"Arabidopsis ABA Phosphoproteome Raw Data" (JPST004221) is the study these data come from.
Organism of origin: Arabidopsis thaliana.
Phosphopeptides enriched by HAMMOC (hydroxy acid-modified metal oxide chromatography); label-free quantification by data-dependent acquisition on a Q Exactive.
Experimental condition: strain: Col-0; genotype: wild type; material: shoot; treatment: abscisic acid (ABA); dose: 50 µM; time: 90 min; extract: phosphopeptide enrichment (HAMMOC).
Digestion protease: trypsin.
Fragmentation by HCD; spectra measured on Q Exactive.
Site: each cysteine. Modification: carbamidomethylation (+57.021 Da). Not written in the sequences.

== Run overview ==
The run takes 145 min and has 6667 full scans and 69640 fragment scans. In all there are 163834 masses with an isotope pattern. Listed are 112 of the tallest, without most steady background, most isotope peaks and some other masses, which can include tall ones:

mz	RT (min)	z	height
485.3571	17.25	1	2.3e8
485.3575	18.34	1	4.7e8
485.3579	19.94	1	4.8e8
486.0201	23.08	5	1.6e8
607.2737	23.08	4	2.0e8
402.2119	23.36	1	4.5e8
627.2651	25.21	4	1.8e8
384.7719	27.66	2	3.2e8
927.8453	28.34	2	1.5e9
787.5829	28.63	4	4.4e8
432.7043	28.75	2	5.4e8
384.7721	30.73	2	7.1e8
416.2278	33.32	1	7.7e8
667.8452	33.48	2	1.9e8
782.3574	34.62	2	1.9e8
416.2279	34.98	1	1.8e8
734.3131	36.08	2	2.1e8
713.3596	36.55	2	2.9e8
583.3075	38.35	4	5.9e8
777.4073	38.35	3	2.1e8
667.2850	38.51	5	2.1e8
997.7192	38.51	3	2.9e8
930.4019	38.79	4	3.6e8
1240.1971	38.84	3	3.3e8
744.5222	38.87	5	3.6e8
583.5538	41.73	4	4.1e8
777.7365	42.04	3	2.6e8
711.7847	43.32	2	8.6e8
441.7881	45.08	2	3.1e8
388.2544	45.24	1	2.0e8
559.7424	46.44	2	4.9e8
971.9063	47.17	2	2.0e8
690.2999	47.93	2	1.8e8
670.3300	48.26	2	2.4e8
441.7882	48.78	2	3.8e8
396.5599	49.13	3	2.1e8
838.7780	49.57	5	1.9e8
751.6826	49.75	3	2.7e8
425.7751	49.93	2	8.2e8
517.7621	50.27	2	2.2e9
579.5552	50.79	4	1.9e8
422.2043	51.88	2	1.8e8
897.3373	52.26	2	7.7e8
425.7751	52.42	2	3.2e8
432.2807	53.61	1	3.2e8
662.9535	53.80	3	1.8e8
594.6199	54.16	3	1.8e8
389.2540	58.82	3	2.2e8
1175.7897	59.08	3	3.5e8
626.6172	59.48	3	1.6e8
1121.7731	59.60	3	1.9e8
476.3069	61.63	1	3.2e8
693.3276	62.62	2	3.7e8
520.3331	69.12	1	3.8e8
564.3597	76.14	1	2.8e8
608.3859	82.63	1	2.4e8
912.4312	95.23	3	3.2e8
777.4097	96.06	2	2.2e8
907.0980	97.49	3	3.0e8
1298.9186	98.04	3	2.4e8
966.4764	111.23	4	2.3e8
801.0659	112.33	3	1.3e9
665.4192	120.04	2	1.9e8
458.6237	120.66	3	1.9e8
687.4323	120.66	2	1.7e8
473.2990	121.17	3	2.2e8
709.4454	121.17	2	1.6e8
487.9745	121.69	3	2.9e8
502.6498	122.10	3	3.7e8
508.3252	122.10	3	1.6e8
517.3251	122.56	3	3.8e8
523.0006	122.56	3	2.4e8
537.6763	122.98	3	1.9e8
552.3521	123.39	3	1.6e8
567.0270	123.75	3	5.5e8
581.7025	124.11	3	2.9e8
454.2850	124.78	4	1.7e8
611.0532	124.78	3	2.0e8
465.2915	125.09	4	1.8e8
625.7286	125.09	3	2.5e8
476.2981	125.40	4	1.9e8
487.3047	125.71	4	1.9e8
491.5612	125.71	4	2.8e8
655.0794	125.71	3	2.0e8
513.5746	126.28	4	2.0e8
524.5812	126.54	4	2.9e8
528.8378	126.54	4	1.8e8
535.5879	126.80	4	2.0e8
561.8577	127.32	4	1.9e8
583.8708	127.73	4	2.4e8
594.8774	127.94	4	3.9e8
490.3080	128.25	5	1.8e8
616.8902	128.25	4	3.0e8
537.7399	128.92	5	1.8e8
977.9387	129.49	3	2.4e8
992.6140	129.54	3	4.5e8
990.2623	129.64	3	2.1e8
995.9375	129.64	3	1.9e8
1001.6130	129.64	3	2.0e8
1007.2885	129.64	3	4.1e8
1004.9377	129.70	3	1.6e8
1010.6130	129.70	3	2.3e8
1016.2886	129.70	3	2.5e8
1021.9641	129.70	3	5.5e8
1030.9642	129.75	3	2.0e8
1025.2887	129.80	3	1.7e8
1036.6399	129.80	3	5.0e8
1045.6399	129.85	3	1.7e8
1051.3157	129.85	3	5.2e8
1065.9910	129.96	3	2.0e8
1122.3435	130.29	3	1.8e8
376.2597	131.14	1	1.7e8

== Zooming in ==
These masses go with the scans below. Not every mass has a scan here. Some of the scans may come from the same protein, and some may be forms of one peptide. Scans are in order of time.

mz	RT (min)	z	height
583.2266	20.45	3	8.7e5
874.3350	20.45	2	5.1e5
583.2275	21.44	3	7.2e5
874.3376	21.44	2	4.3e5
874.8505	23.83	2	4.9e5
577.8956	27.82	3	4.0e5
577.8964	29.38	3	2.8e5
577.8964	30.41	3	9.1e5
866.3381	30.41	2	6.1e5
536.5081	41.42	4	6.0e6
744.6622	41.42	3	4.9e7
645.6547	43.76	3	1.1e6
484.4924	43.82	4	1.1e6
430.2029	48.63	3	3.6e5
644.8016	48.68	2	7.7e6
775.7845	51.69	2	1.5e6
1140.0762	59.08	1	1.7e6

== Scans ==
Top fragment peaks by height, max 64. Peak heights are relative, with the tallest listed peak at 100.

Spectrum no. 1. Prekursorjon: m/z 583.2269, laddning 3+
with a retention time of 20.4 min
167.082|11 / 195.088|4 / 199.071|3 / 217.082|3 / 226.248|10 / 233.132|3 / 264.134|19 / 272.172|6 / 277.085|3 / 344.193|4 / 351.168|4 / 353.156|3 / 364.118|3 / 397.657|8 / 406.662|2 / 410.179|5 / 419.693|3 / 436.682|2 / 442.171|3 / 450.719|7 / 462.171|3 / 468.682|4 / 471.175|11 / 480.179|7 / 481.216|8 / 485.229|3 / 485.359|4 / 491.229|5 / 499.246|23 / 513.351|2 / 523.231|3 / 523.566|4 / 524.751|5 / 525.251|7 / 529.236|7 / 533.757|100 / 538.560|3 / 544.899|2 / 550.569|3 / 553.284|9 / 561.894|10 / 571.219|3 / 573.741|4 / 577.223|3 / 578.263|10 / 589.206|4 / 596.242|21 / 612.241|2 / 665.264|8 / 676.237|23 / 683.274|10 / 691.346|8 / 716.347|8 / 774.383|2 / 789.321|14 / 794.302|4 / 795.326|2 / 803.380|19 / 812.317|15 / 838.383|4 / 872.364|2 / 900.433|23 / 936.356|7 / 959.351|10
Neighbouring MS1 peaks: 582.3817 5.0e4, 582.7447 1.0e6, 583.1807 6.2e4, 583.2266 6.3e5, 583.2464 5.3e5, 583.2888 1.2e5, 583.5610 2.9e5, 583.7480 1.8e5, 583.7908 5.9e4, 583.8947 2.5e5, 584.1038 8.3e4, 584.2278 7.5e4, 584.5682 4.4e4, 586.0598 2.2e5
Interpretation: HGSAGADSEM(ox)LSM(ox)S(ph)QK
Confidence: very high
Source protein: Phospholipid-transporting ATPase 1 (ALA1, P98204)
Fragment assignments:
- 195.088: b2
- 344.193: y3-H3PO4
- 353.156: b4
- 364.118: internal-SEM(ox)
- 397.657: b9-H2O++
- 406.662: b9++
- 410.179: b5
- 419.693: y7-H3PO4++
- 436.682: y7-CH4SO++
- 442.171: y3
- 468.682: y7++
- 471.175: b10-H2O++
- 480.179: b10++
- 481.216: b6
- 491.229: y4-H3PO4
- 550.569: precursor-H3PO4+++
- 561.894: precursor-CH4SO+++
- 577.223: precursor-H2O+++
- 578.263: y5-H3PO4
- 589.206: y4
- 596.242: b7
- 612.241: y5-CH4SO
- 665.264: b8-H2O
- 676.237: y5
- 683.274: b8
- 691.346: y6-H3PO4
- 789.321: y6
- 794.302: b9-H2O
- 812.317: b9
- 838.383: y7-H3PO4
- 872.364: y7-CH4SO
- 936.356: y7
- 959.351: b10

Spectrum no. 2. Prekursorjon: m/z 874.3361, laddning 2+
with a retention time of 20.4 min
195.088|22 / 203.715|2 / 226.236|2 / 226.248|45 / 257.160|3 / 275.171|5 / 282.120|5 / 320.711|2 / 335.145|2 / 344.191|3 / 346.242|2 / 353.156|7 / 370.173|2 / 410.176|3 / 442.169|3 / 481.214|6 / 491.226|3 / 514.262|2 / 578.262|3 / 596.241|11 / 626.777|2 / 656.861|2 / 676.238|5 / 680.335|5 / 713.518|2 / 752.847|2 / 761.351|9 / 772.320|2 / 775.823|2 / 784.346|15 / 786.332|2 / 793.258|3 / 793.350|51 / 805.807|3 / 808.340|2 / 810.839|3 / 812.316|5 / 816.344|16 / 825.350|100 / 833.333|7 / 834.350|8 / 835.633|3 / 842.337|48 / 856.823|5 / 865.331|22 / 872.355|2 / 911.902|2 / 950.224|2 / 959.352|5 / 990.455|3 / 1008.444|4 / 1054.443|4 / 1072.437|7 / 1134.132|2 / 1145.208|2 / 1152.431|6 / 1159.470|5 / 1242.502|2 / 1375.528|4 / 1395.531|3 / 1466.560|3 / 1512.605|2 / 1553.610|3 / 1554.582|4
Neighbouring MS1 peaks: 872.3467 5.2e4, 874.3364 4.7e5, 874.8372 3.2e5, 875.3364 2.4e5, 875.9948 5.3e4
Same neutral mass as scan 1, at another charge and at about the same time. Shared peaks include scan 1's b4, b5, b6, b7, b9, b10, y3 and y5.
Interpretation: HGSAGADSEM(ox)LSM(ox)S(ph)QK
Confidence: very high
Source protein: Phospholipid-transporting ATPase 1 (ALA1, P98204)
Fragment assignments:
- 195.088: b2
- 257.160: y2-H2O
- 275.171: y2
- 282.120: b3
- 335.145: b4-H2O
- 344.191: y3-H3PO4
- 353.156: b4
- 410.176: b5
- 442.169: y3
- 481.214: b6
- 491.226: y4-H3PO4
- 578.262: y5-H3PO4
- 596.241: b7
- 676.238: y5
- 805.807: y15++
- 812.316: b9
- 825.350: precursor-H3PO4++
- 842.337: precursor-CH4SO++
- 865.331: precursor-H2O++
- 872.355: y7-CH4SO
- 959.352: b10
- 1008.444: b11-CH4SO
- 1072.437: b11
- 1152.431: y9
- 1159.470: b12
- 1242.502: b13-CH4SO
- 1375.528: b14-H3PO4
- 1466.560: y13

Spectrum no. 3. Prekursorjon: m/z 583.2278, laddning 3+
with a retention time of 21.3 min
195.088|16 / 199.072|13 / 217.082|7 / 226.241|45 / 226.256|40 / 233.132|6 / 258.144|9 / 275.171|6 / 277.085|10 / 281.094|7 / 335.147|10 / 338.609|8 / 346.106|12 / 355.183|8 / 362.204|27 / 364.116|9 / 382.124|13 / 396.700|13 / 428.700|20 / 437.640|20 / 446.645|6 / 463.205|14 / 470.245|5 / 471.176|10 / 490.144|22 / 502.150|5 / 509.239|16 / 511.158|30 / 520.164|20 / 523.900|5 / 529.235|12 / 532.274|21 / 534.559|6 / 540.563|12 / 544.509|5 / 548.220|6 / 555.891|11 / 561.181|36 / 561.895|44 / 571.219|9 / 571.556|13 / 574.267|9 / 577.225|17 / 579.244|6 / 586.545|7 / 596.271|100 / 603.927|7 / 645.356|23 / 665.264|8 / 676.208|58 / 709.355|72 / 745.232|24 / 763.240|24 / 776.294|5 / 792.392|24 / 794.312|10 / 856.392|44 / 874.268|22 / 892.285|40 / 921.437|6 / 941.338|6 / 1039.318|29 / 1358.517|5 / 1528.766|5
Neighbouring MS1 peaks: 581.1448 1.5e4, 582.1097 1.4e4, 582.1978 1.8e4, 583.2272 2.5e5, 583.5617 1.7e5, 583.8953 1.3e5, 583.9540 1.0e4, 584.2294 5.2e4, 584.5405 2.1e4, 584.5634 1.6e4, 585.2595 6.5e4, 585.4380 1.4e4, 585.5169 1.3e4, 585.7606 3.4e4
Interpretation: HGS(ph)AGADSEM(ox)LSM(ox)SQK
Confidence: very high
Source protein: Phospholipid-transporting ATPase 1 (ALA1, P98204)
Fragment assignments:
- 195.088: b2
- 199.072: internal-SE-H2O
- 217.082: internal-SE
- 258.144: y2-NH3
- 275.171: y2
- 277.085: internal-EM(ox)
- 281.094: b6++
- 335.147: b4-H3PO4
- 338.609: b7++
- 346.106: internal-SEM(ox)-H2O
- 355.183: y6++
- 362.204: y3
- 364.116: internal-SEM(ox)
- 382.124: b8++
- 396.700: y7-CH4SO++
- 428.700: y7++
- 437.640: b9-H2O++
- 446.645: b9++
- 463.205: b6-H3PO4
- 471.176: b10-H3PO4++
- 490.144: b5
- 509.239: y4
- 511.158: b10-H2O++
- 520.164: b10++
- 532.274: y5-CH4SO
- 561.181: b6
- 561.895: precursor-CH4SO+++
- 577.225: precursor-H2O+++
- 579.244: y5-NH3
- 596.271: y5
- 645.356: y6-CH4SO
- 665.264: b8-H3PO4
- 676.208: b7
- 709.355: y6
- 745.232: b8-H2O
- 763.240: b8
- 792.392: y7-CH4SO
- 794.312: b9-H3PO4
- 856.392: y7
- 874.268: b9-H2O
- 892.285: b9
- 921.437: y8-CH4SO
- 941.338: b10-H3PO4
- 1039.318: b10

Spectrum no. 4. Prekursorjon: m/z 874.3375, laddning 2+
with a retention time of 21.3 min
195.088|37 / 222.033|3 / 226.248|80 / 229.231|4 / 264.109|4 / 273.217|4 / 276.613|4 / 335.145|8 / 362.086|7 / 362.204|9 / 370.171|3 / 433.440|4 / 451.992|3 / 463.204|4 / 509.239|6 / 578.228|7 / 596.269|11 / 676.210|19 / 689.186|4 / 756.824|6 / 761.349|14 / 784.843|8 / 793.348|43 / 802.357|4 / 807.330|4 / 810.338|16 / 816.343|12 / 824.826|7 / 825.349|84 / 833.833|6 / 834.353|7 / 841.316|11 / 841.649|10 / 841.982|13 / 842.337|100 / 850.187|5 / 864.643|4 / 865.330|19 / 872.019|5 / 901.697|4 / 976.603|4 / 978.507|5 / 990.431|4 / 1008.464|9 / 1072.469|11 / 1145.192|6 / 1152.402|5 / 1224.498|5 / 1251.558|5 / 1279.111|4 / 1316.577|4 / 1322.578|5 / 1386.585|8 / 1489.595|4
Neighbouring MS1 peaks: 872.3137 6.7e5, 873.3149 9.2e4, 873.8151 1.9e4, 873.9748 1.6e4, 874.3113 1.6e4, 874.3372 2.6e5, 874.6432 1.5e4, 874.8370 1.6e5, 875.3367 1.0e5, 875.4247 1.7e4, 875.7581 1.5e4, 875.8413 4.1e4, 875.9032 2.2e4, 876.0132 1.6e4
Same neutral mass as scan 3, in a different charge state and at about the same time. Shared peaks include scan 3's b2, b7, y3, y4 and y5.
Interpretation: HGS(ph)AGADSEM(ox)LSM(ox)SQK
Confidence: very high
Source protein: Phospholipid-transporting ATPase 1 (ALA1, P98204)
Fragment assignments:
- 195.088: b2
- 264.109: b3-H3PO4
- 335.145: b4-H3PO4
- 362.086: b3
- 362.204: y3
- 463.204: b6-H3PO4
- 509.239: y4
- 578.228: b7-H3PO4
- 596.269: y5
- 676.210: b7
- 756.824: y15-H3PO4++
- 825.349: precursor-H3PO4++
- 842.337: precursor-CH4SO++
- 865.330: precursor-H2O++
- 1008.464: y9-CH4SO
- 1072.469: y9
- 1152.402: b11
- 1251.558: y12-CH4SO
- 1386.585: y13
- 1489.595: y14-CH4SO

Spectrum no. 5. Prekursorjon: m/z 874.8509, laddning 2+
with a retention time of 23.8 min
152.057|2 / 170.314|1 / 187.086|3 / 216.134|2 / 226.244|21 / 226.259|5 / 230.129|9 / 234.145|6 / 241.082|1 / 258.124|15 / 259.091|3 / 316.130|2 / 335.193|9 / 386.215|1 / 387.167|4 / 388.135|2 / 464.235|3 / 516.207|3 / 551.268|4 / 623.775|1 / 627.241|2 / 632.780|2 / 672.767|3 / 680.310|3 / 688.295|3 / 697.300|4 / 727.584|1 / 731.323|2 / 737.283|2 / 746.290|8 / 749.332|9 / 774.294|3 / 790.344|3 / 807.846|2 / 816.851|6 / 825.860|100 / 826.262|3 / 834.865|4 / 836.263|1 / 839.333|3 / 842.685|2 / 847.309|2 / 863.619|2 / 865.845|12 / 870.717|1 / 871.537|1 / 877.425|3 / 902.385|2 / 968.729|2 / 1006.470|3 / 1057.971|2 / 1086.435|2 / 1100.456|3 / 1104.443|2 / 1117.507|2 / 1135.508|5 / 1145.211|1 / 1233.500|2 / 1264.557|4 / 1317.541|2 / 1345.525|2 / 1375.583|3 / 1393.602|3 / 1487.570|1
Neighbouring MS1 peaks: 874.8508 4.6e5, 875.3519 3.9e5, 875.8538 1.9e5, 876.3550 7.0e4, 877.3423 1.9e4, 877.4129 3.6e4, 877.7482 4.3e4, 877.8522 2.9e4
Interpretation: AWEEEEKS(ph)ESETSK
Confidence: very high
Source protein: Vacuolar protein sorting-associated protein 36 (VPS36, Q9FF81)
Fragment assignments:
- 216.134: y2-H2O
- 230.129: a2
- 234.145: y2
- 241.082: internal-EE-H2O
- 258.124: b2
- 259.091: internal-EE
- 316.130: internal-WE
- 335.193: y3
- 387.167: b3
- 388.135: internal-EEE
- 464.235: y4
- 516.207: b4
- 551.268: y5
- 627.241: b5-H2O
- 632.780: y11-H3PO4++
- 672.767: y11-H2O++
- 680.310: y6
- 697.300: y12-H3PO4++
- 737.283: y12-H2O++
- 746.290: y12++
- 749.332: y7-H3PO4
- 774.294: b6
- 790.344: y13-H3PO4++
- 825.860: precursor-H3PO4++
- 839.333: y13++
- 847.309: y7
- 865.845: precursor-H2O++
- 877.425: y8-H3PO4
- 902.385: b7
- 1006.470: y9-H3PO4
- 1086.435: y9-H2O
- 1100.456: b9-H3PO4
- 1104.443: y9
- 1135.508: y10-H3PO4
- 1264.557: y11-H3PO4
- 1393.602: y12-H3PO4

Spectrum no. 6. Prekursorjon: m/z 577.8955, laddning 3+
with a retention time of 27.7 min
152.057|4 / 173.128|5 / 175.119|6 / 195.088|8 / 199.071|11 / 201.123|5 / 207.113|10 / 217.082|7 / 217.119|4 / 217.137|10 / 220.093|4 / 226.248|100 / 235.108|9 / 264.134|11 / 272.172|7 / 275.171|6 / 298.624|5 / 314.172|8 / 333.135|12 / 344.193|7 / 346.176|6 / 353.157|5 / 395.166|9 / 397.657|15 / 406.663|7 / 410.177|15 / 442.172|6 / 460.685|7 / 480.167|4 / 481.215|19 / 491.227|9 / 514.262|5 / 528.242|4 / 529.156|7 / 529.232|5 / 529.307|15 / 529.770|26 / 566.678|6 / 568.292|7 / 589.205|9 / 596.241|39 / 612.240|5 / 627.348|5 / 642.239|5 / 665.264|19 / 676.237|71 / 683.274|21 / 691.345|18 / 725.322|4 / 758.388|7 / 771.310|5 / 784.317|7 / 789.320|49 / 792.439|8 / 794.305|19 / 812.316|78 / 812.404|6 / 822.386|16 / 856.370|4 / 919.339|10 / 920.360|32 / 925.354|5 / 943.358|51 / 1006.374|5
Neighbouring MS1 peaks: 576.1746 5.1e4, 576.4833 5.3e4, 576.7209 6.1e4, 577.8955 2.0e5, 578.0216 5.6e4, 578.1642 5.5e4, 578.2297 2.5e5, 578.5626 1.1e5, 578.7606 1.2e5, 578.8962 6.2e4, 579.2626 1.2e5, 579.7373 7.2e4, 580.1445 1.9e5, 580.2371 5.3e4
Against scan 2, the neutral mass is about 15.99 Da lighter. The peaks in common include scan 2's b4, b5, b6, b7, b9, y2, y3 and y5. Moved by the same mass: that scan's b10 to 943.358.
Interpretation: HGSAGADSEMLSM(ox)S(ph)QK
Confidence: very high
Source protein: Phospholipid-transporting ATPase 1 (ALA1, P98204)
Fragment assignments:
- 173.128: internal-LS-CO
- 195.088: b2
- 199.071: internal-SE-H2O
- 201.123: internal-LS
- 217.082: internal-SE
- 275.171: y2
- 298.624: b7++
- 333.135: b8-H2O++
- 344.193: y3-H3PO4
- 346.176: y6-H3PO4++
- 353.157: b4
- 395.166: y6++
- 397.657: b9-H2O++
- 406.663: b9++
- 410.177: b5
- 442.172: y3
- 460.685: y7++
- 481.215: b6
- 491.227: y4-H3PO4
- 589.205: y4
- 596.241: b7
- 612.240: y5-CH4SO
- 665.264: b8-H2O
- 676.237: y5
- 683.274: b8
- 691.345: y6-H3PO4
- 725.322: y6-CH4SO
- 771.310: y6-H2O
- 784.317: a9
- 789.320: y6
- 794.305: b9-H2O
- 812.316: b9
- 822.386: y7-H3PO4
- 920.360: y7
- 925.354: b10-H2O
- 943.358: b10

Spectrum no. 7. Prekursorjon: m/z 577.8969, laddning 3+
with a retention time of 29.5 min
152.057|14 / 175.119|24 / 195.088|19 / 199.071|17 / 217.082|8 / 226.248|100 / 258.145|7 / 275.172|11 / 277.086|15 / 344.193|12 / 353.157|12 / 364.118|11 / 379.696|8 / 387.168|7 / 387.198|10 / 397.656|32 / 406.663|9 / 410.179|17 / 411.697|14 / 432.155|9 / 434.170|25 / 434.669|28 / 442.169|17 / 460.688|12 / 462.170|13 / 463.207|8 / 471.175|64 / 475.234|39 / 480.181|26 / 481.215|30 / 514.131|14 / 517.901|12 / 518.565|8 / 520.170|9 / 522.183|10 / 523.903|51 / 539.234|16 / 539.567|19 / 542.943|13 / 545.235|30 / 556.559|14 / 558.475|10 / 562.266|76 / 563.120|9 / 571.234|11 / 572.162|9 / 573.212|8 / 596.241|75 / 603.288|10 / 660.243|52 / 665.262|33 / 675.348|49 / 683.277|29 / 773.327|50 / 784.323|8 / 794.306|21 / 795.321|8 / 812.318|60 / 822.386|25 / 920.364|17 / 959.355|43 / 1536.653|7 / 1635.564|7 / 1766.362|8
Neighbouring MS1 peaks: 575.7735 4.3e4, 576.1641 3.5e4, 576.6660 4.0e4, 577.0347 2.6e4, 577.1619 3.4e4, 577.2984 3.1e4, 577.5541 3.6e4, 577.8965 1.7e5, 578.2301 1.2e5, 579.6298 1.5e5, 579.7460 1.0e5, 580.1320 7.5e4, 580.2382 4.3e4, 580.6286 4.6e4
Same precursor as scan 6, but 2 min later. A modification may sit on another residue here, which would move the fragments between the two sites. Shared peaks include scan 6's b7, b8, b9, b9++, y2, y3, y7 and y7++.
Interpretation: HGSAGADSEM(ox)LSMS(ph)QK
Confidence: very high
Source protein: Phospholipid-transporting ATPase 1 (ALA1, P98204)
Fragment assignments:
- 195.088: b2
- 199.071: internal-SE-H2O
- 217.082: internal-SE
- 258.145: y2-NH3
- 275.172: y2
- 277.086: internal-EM(ox)
- 344.193: y3-H3PO4
- 353.157: b4
- 364.118: internal-SEM(ox)
- 387.168: y6++
- 397.656: b9-H2O++
- 406.663: b9++
- 410.179: b5
- 411.697: y7-H3PO4++
- 442.169: y3
- 460.688: y7++
- 463.207: b6-H2O
- 471.175: b10-H2O++
- 475.234: y4-H3PO4
- 480.181: b10++
- 481.215: b6
- 545.235: precursor-H3PO4+++
- 562.266: y5-H3PO4
- 571.234: b12-H2O++
- 573.212: y4
- 596.241: b7
- 660.243: y5
- 665.262: b8-H2O
- 675.348: y6-H3PO4
- 683.277: b8
- 773.327: y6
- 784.323: a9
- 794.306: b9-H2O
- 812.318: b9
- 822.386: y7-H3PO4
- 920.364: y7
- 959.355: b10

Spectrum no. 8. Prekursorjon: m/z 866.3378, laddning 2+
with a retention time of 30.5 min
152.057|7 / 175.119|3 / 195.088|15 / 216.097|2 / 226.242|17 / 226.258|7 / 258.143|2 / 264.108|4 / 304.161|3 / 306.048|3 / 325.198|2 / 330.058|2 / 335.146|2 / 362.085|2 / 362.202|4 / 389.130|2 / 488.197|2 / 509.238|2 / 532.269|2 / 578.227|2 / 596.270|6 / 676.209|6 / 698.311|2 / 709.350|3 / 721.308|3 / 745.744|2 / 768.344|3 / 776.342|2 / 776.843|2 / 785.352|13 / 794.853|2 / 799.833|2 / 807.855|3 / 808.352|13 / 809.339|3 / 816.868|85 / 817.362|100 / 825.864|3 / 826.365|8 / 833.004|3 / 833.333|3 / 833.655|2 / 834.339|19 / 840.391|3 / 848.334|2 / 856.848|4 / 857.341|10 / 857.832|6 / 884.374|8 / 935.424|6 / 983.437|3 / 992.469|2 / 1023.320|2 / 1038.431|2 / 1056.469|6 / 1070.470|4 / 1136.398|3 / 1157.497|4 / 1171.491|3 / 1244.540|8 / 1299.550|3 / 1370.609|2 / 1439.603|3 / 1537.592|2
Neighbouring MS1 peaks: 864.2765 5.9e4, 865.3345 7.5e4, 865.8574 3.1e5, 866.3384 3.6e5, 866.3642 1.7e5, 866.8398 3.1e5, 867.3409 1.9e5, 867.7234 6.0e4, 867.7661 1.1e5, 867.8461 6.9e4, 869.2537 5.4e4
Relative to scan 4, the neutral mass is about 16.00 Da lighter. Shared peaks include that scan's b2, b3, b7, y3, y4 and y5. Moved by the same mass: that scan's b11 to 1136.398, y9 to 1056.469.
Interpretation: HGS(ph)AGADSEMLSM(ox)SQK
Confidence: very high
Source protein: Phospholipid-transporting ATPase 1 (ALA1, P98204)
Fragment assignments:
- 195.088: b2
- 216.097: internal-SQ
- 258.143: y2-NH3
- 264.108: b3-H3PO4
- 335.146: b4-H3PO4
- 362.085: b3
- 362.202: y3
- 509.238: y4
- 532.269: y5-CH4SO
- 578.227: b7-H3PO4
- 596.270: y5
- 676.209: b7
- 709.350: y6
- 834.339: precursor-CH4SO++
- 840.391: y7
- 857.341: precursor-H2O++
- 857.832: precursor-NH3++
- 992.469: y9-CH4SO
- 1023.320: b10
- 1038.431: b11-H3PO4
- 1056.469: y9
- 1136.398: b11
- 1171.491: y10
- 1299.550: y12
- 1439.603: y14-H3PO4
- 1537.592: y14

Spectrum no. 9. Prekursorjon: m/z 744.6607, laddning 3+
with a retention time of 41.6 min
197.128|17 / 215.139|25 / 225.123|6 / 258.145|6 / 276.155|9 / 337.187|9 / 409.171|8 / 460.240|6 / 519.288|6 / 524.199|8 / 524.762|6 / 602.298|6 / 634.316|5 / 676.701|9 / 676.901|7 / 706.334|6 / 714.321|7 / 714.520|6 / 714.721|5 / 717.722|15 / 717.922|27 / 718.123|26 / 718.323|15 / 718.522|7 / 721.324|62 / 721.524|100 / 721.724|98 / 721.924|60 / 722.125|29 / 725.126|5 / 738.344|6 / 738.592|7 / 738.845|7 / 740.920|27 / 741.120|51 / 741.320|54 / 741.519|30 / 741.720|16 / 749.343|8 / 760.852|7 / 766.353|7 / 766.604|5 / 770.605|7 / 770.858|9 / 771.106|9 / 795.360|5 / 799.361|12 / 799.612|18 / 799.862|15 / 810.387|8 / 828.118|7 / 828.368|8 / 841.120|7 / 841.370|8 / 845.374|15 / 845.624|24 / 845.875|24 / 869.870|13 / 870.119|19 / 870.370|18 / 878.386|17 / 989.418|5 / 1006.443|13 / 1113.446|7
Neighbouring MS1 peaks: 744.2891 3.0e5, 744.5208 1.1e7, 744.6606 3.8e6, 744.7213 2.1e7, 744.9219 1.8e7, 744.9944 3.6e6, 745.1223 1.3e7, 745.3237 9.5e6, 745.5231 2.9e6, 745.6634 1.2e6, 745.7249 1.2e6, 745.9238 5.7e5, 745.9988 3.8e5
Interpretation: LKTES(ph)SSADNIQEDDGSSLR
Confidence: very low
Other candidates: LKTESSS(ph)ADNIQEDDGSSLR, very low; LKTESS(ph)SADNIQEDDGSSLR, very low; LKT(ph)ESSSADNIQEDDGSSLR, very low
Source protein: At5g04420 (T32M21_20, Q9LZ83)
Fragment assignments under the best match:
- 519.288: y5
- 634.316: y6
- 749.343: y7
- 878.386: y8
- 989.418: y9-NH3
- 1006.443: y9
- 1113.446: b10

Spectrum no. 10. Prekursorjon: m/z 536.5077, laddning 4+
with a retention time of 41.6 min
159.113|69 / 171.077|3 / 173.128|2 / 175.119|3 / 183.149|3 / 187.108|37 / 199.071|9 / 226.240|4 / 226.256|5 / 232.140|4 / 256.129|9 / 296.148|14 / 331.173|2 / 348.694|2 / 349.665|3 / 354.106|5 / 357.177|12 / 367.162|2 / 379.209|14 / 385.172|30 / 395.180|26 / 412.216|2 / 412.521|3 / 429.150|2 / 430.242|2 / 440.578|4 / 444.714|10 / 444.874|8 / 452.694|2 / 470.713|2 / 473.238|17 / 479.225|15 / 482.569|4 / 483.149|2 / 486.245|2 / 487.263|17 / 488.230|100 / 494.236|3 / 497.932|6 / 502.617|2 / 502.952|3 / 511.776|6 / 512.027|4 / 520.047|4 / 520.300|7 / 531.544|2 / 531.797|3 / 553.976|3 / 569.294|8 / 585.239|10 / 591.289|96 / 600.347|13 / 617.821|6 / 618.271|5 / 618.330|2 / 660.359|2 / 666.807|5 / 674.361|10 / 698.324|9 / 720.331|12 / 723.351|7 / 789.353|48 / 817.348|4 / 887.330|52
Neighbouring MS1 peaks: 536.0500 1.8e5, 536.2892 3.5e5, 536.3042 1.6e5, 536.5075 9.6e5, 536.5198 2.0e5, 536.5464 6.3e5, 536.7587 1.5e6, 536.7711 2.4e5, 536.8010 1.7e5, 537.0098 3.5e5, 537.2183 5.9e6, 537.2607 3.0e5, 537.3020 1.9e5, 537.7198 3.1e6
Interpretation: KS(ph)IDKPPHHDPILGVS(ph)SR
Confidence: low
Other candidates: KS(ph)IDKPPHHDPILGVSS(ph)R, low
Source protein: Phospholipid-transporting ATPase 1 (ALA1, P98204)
Fragment assignments under the best match:
- 175.119: y1
- 331.173: y3-H3PO4
- 349.665: y6++
- 412.521: b10+++
- 429.150: y3
- 430.242: y4-H3PO4
- 444.874: b11+++
- 482.569: b12+++
- 487.263: y5-H3PO4
- 511.776: b9-H3PO4++
- 569.294: b10-H3PO4++
- 585.239: y5
- 600.347: y6-H3PO4
- 617.821: b11-H3PO4++
- 666.807: b11++
- 674.361: b12-H3PO4++
- 698.324: y6
- 723.351: b12++

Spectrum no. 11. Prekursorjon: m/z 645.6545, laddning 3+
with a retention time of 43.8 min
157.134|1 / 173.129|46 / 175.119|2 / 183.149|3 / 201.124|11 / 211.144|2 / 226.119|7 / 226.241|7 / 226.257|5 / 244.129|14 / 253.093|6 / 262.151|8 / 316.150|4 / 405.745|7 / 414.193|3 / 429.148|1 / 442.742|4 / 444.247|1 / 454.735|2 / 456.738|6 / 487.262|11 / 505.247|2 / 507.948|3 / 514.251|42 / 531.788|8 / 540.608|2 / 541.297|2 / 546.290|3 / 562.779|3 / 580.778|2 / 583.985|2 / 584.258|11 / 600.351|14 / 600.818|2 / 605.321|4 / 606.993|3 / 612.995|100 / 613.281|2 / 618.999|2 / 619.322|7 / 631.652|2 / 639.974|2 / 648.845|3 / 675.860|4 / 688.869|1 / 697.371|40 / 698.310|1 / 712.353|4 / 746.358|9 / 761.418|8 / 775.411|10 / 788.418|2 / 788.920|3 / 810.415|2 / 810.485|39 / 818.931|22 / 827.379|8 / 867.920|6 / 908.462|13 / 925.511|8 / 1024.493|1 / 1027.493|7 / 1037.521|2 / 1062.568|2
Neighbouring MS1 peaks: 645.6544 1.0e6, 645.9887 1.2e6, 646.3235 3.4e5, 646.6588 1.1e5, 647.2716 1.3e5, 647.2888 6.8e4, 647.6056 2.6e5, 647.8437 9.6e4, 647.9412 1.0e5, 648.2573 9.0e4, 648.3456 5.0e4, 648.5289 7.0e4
Interpretation: SIDKPPHHDPILGVS(ph)SR
Confidence: very high
Source protein: Phospholipid-transporting ATPase 1 (ALA1, P98204)
Fragment assignments:
- 173.129: a2
- 175.119: y1
- 183.149: internal-PI-CO
- 201.124: b2
- 211.144: internal-PI
- 244.129: internal-DK
- 253.093: internal-HD
- 262.151: y2
- 316.150: b3
- 405.745: y8-H3PO4++
- 429.148: y3
- 444.247: b4
- 454.735: y8++
- 456.738: b8++
- 487.262: y5-H3PO4
- 505.247: b9-H2O++
- 514.251: b9++
- 531.788: y10-H3PO4++
- 540.608: y14+++
- 541.297: b5
- 562.779: b10++
- 580.778: y10++
- 584.258: internal-PPHHD
- 600.351: y6-H3PO4
- 612.995: precursor-H3PO4+++
- 619.322: b11++
- 639.974: precursor-NH3+++
- 648.845: y12-H3PO4++
- 675.860: b12++
- 697.371: y13-H3PO4++
- 746.358: y13++
- 761.418: y14-H3PO4++
- 775.411: b7
- 788.418: b15-H3PO4++
- 788.920: b15-H3PO4++ M+1
- 810.415: y14++
- 810.485: y8-H3PO4
- 818.931: y15-H3PO4++
- 867.920: y15++
- 908.462: y8
- 925.511: y9-H3PO4
- 1027.493: b9
- 1062.568: y10-H3PO4

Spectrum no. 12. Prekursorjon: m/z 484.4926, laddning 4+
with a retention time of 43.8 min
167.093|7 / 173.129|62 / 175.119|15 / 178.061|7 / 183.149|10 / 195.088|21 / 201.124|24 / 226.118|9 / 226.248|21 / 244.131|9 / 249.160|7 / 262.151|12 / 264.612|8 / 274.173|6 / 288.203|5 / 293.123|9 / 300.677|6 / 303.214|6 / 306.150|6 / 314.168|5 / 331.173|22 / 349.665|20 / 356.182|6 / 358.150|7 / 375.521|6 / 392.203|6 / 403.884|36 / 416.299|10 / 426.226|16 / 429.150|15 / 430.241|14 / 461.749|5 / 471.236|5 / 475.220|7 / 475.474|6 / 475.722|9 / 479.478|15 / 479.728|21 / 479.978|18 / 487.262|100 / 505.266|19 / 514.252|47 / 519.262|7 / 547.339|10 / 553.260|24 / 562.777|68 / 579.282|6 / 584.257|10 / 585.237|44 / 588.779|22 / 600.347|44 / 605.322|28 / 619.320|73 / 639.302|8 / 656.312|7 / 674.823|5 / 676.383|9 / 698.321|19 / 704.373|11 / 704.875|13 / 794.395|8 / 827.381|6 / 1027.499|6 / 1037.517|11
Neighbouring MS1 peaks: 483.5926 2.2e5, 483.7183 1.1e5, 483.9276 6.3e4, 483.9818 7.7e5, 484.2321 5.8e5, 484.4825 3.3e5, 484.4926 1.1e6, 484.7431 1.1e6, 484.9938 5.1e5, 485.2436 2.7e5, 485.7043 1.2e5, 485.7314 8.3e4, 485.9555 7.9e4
The same neutral mass as scan 11, at another charge and at about the same time. Recurring here: scan 11's b2, b9, b9++, b10++, b11++, y1, y2 and y3.
Interpretation: SIDKPPHHDPILGVS(ph)SR
Confidence: high
Other candidates: SIDKPPHHDPILGVSS(ph)R, very low
Source protein: Phospholipid-transporting ATPase 1 (ALA1, P98204)
Fragment assignments under the best match:
- 173.129: a2
- 175.119: y1
- 201.124: b2
- 244.131: internal-DK
- 262.151: y2
- 264.612: y4++
- 293.123: y5++
- 300.677: y6-H3PO4++
- 331.173: y3-H3PO4
- 349.665: y6++
- 375.521: b10+++
- 429.150: y3
- 430.241: y4-H3PO4
- 487.262: y5-H3PO4
- 514.252: b9++
- 562.777: b10++
- 584.257: internal-PPHHD
- 585.237: y5
- 600.347: y6-H3PO4
- 619.320: b11++
- 698.321: y6
- 704.373: b13++
- 704.875: b13++ M+1
- 1027.499: b9

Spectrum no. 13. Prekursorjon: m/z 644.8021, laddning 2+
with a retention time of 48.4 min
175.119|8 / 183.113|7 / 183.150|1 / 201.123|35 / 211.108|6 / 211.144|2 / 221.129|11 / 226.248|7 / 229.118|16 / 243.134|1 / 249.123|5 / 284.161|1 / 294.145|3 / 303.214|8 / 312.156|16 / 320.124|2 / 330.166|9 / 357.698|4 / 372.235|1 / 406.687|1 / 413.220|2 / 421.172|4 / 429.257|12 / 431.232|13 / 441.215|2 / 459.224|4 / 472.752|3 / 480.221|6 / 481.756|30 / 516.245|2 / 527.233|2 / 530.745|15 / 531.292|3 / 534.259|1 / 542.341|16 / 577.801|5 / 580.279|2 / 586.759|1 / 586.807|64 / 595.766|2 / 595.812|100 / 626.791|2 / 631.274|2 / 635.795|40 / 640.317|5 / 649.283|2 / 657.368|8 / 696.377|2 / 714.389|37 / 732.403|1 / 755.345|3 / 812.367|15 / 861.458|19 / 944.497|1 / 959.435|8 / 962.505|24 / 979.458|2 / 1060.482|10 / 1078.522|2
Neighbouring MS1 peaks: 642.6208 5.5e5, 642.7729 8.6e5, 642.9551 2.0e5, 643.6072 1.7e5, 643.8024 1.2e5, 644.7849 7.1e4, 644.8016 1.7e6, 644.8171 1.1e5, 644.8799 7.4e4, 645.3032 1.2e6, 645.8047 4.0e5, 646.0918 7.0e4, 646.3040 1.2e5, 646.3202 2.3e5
Interpretation: EVTFGDLGS(ph)KR
Confidence: very high
Source protein: Phospholipid-transporting ATPase 1 (ALA1, P98204)
Fragment assignments:
- 175.119: y1
- 201.123: a2
- 211.108: b2-H2O
- 221.129: internal-TF-CO
- 229.118: b2
- 249.123: internal-TF
- 303.214: y2
- 312.156: b3-H2O
- 320.124: internal-FGD
- 330.166: b3
- 357.698: y7-H3PO4++
- 372.235: y3-H3PO4
- 406.687: y7++
- 421.172: internal-TFGD
- 429.257: y4-H3PO4
- 431.232: y8-H3PO4++
- 459.224: b4-H2O
- 480.221: y8++
- 481.756: y9-H3PO4++
- 516.245: b5-H2O
- 527.233: y4
- 530.745: y9++
- 531.292: y10-H3PO4++
- 534.259: b5
- 542.341: y5-H3PO4
- 580.279: y10++
- 595.812: precursor-H3PO4++
- 631.274: b6-H2O
- 635.795: precursor-H2O++
- 640.317: y5
- 649.283: b6
- 657.368: y6-H3PO4
- 714.389: y7-H3PO4
- 755.345: y6
- 812.367: y7
- 861.458: y8-H3PO4
- 959.435: y8
- 962.505: y9-H3PO4
- 1060.482: y9

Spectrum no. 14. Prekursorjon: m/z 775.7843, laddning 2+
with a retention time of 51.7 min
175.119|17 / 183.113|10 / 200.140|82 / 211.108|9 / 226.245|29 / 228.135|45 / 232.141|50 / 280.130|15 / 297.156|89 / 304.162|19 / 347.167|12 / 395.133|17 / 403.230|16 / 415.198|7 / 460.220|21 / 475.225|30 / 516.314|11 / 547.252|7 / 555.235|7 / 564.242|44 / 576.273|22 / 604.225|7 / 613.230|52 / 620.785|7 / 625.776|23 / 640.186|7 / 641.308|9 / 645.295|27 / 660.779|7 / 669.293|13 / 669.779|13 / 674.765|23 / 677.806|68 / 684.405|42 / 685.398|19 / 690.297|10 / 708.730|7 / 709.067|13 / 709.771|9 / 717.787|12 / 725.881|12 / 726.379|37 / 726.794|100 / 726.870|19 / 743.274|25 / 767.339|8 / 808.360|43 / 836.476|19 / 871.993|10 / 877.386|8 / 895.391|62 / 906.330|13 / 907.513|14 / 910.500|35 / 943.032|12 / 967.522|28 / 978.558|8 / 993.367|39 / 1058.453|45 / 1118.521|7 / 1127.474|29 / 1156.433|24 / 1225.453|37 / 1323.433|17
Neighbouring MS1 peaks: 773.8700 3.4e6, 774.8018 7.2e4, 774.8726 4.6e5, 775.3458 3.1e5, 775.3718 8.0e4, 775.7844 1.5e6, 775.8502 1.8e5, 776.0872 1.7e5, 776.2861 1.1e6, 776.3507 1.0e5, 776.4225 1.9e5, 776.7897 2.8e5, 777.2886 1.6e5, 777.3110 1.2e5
Interpretation: NLS(ph)YSYS(ph)TGADGR
Confidence: very high
Source protein: ABC transporter B family member 19 (ABCB19, Q9LJX0)
Fragment assignments:
- 175.119: y1
- 200.140: a2
- 211.108: b2-NH3
- 228.135: b2
- 232.141: y2
- 280.130: y6-NH3++
- 297.156: b3-H3PO4
- 347.167: y3
- 395.133: b3
- 460.220: b4-H3PO4
- 475.225: y5
- 547.252: b5-H3PO4
- 576.273: y6
- 613.230: y11-H3PO4++
- 645.295: y7-H3PO4
- 669.779: y12-H3PO4++
- 726.794: precursor-H3PO4++
- 743.274: y7
- 808.360: y8-H3PO4
- 895.391: y9-H3PO4
- 906.330: y8
- 993.367: y9
- 1058.453: y10-H3PO4
- 1156.433: y10
- 1225.453: y11-H3PO4
- 1323.433: y11

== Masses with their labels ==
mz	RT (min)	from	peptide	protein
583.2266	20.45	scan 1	HGSAGADSEM(ox)LSM(ox)S(ph)QK	ALA1
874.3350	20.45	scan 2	HGSAGADSEM(ox)LSM(ox)S(ph)QK	ALA1
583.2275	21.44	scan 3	HGS(ph)AGADSEM(ox)LSM(ox)SQK	ALA1
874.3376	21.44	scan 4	HGS(ph)AGADSEM(ox)LSM(ox)SQK	ALA1
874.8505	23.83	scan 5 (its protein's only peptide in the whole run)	AWEEEEKS(ph)ESETSK	VPS36 (rests on one peptide)
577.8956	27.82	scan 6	HGSAGADSEMLSM(ox)S(ph)QK	ALA1
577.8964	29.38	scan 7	HGSAGADSEM(ox)LSMS(ph)QK	ALA1
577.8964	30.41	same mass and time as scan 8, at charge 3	HGS(ph)AGADSEMLSM(ox)SQK	ALA1
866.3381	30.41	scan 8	HGS(ph)AGADSEMLSM(ox)SQK	ALA1
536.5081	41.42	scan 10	KS(ph)IDKPPHHDPILGVS(ph)SR (site uncertain)	ALA1
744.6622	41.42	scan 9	LKTES(ph)SSADNIQEDDGSSLR (site uncertain)	At5g04420 (Q9LZ83)
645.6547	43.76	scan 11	SIDKPPHHDPILGVS(ph)SR	ALA1
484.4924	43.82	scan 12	SIDKPPHHDPILGVS(ph)SR (site uncertain)	ALA1
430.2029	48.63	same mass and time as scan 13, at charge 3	EVTFGDLGS(ph)KR	ALA1
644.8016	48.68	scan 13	EVTFGDLGS(ph)KR	ALA1
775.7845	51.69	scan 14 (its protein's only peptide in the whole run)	NLS(ph)YSYS(ph)TGADGR	ABCB19 (rests on one peptide)
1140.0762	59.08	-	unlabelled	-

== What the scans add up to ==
- Scans 1, 2, 3, 4, 6, 7, 8, 10, 11, 12 and 13: 4 peptides of Phospholipid-transporting ATPase 1 (ALA1, P98204). These scans cover residues 5-22, 32-42 and 45-60 of its 1158 residues.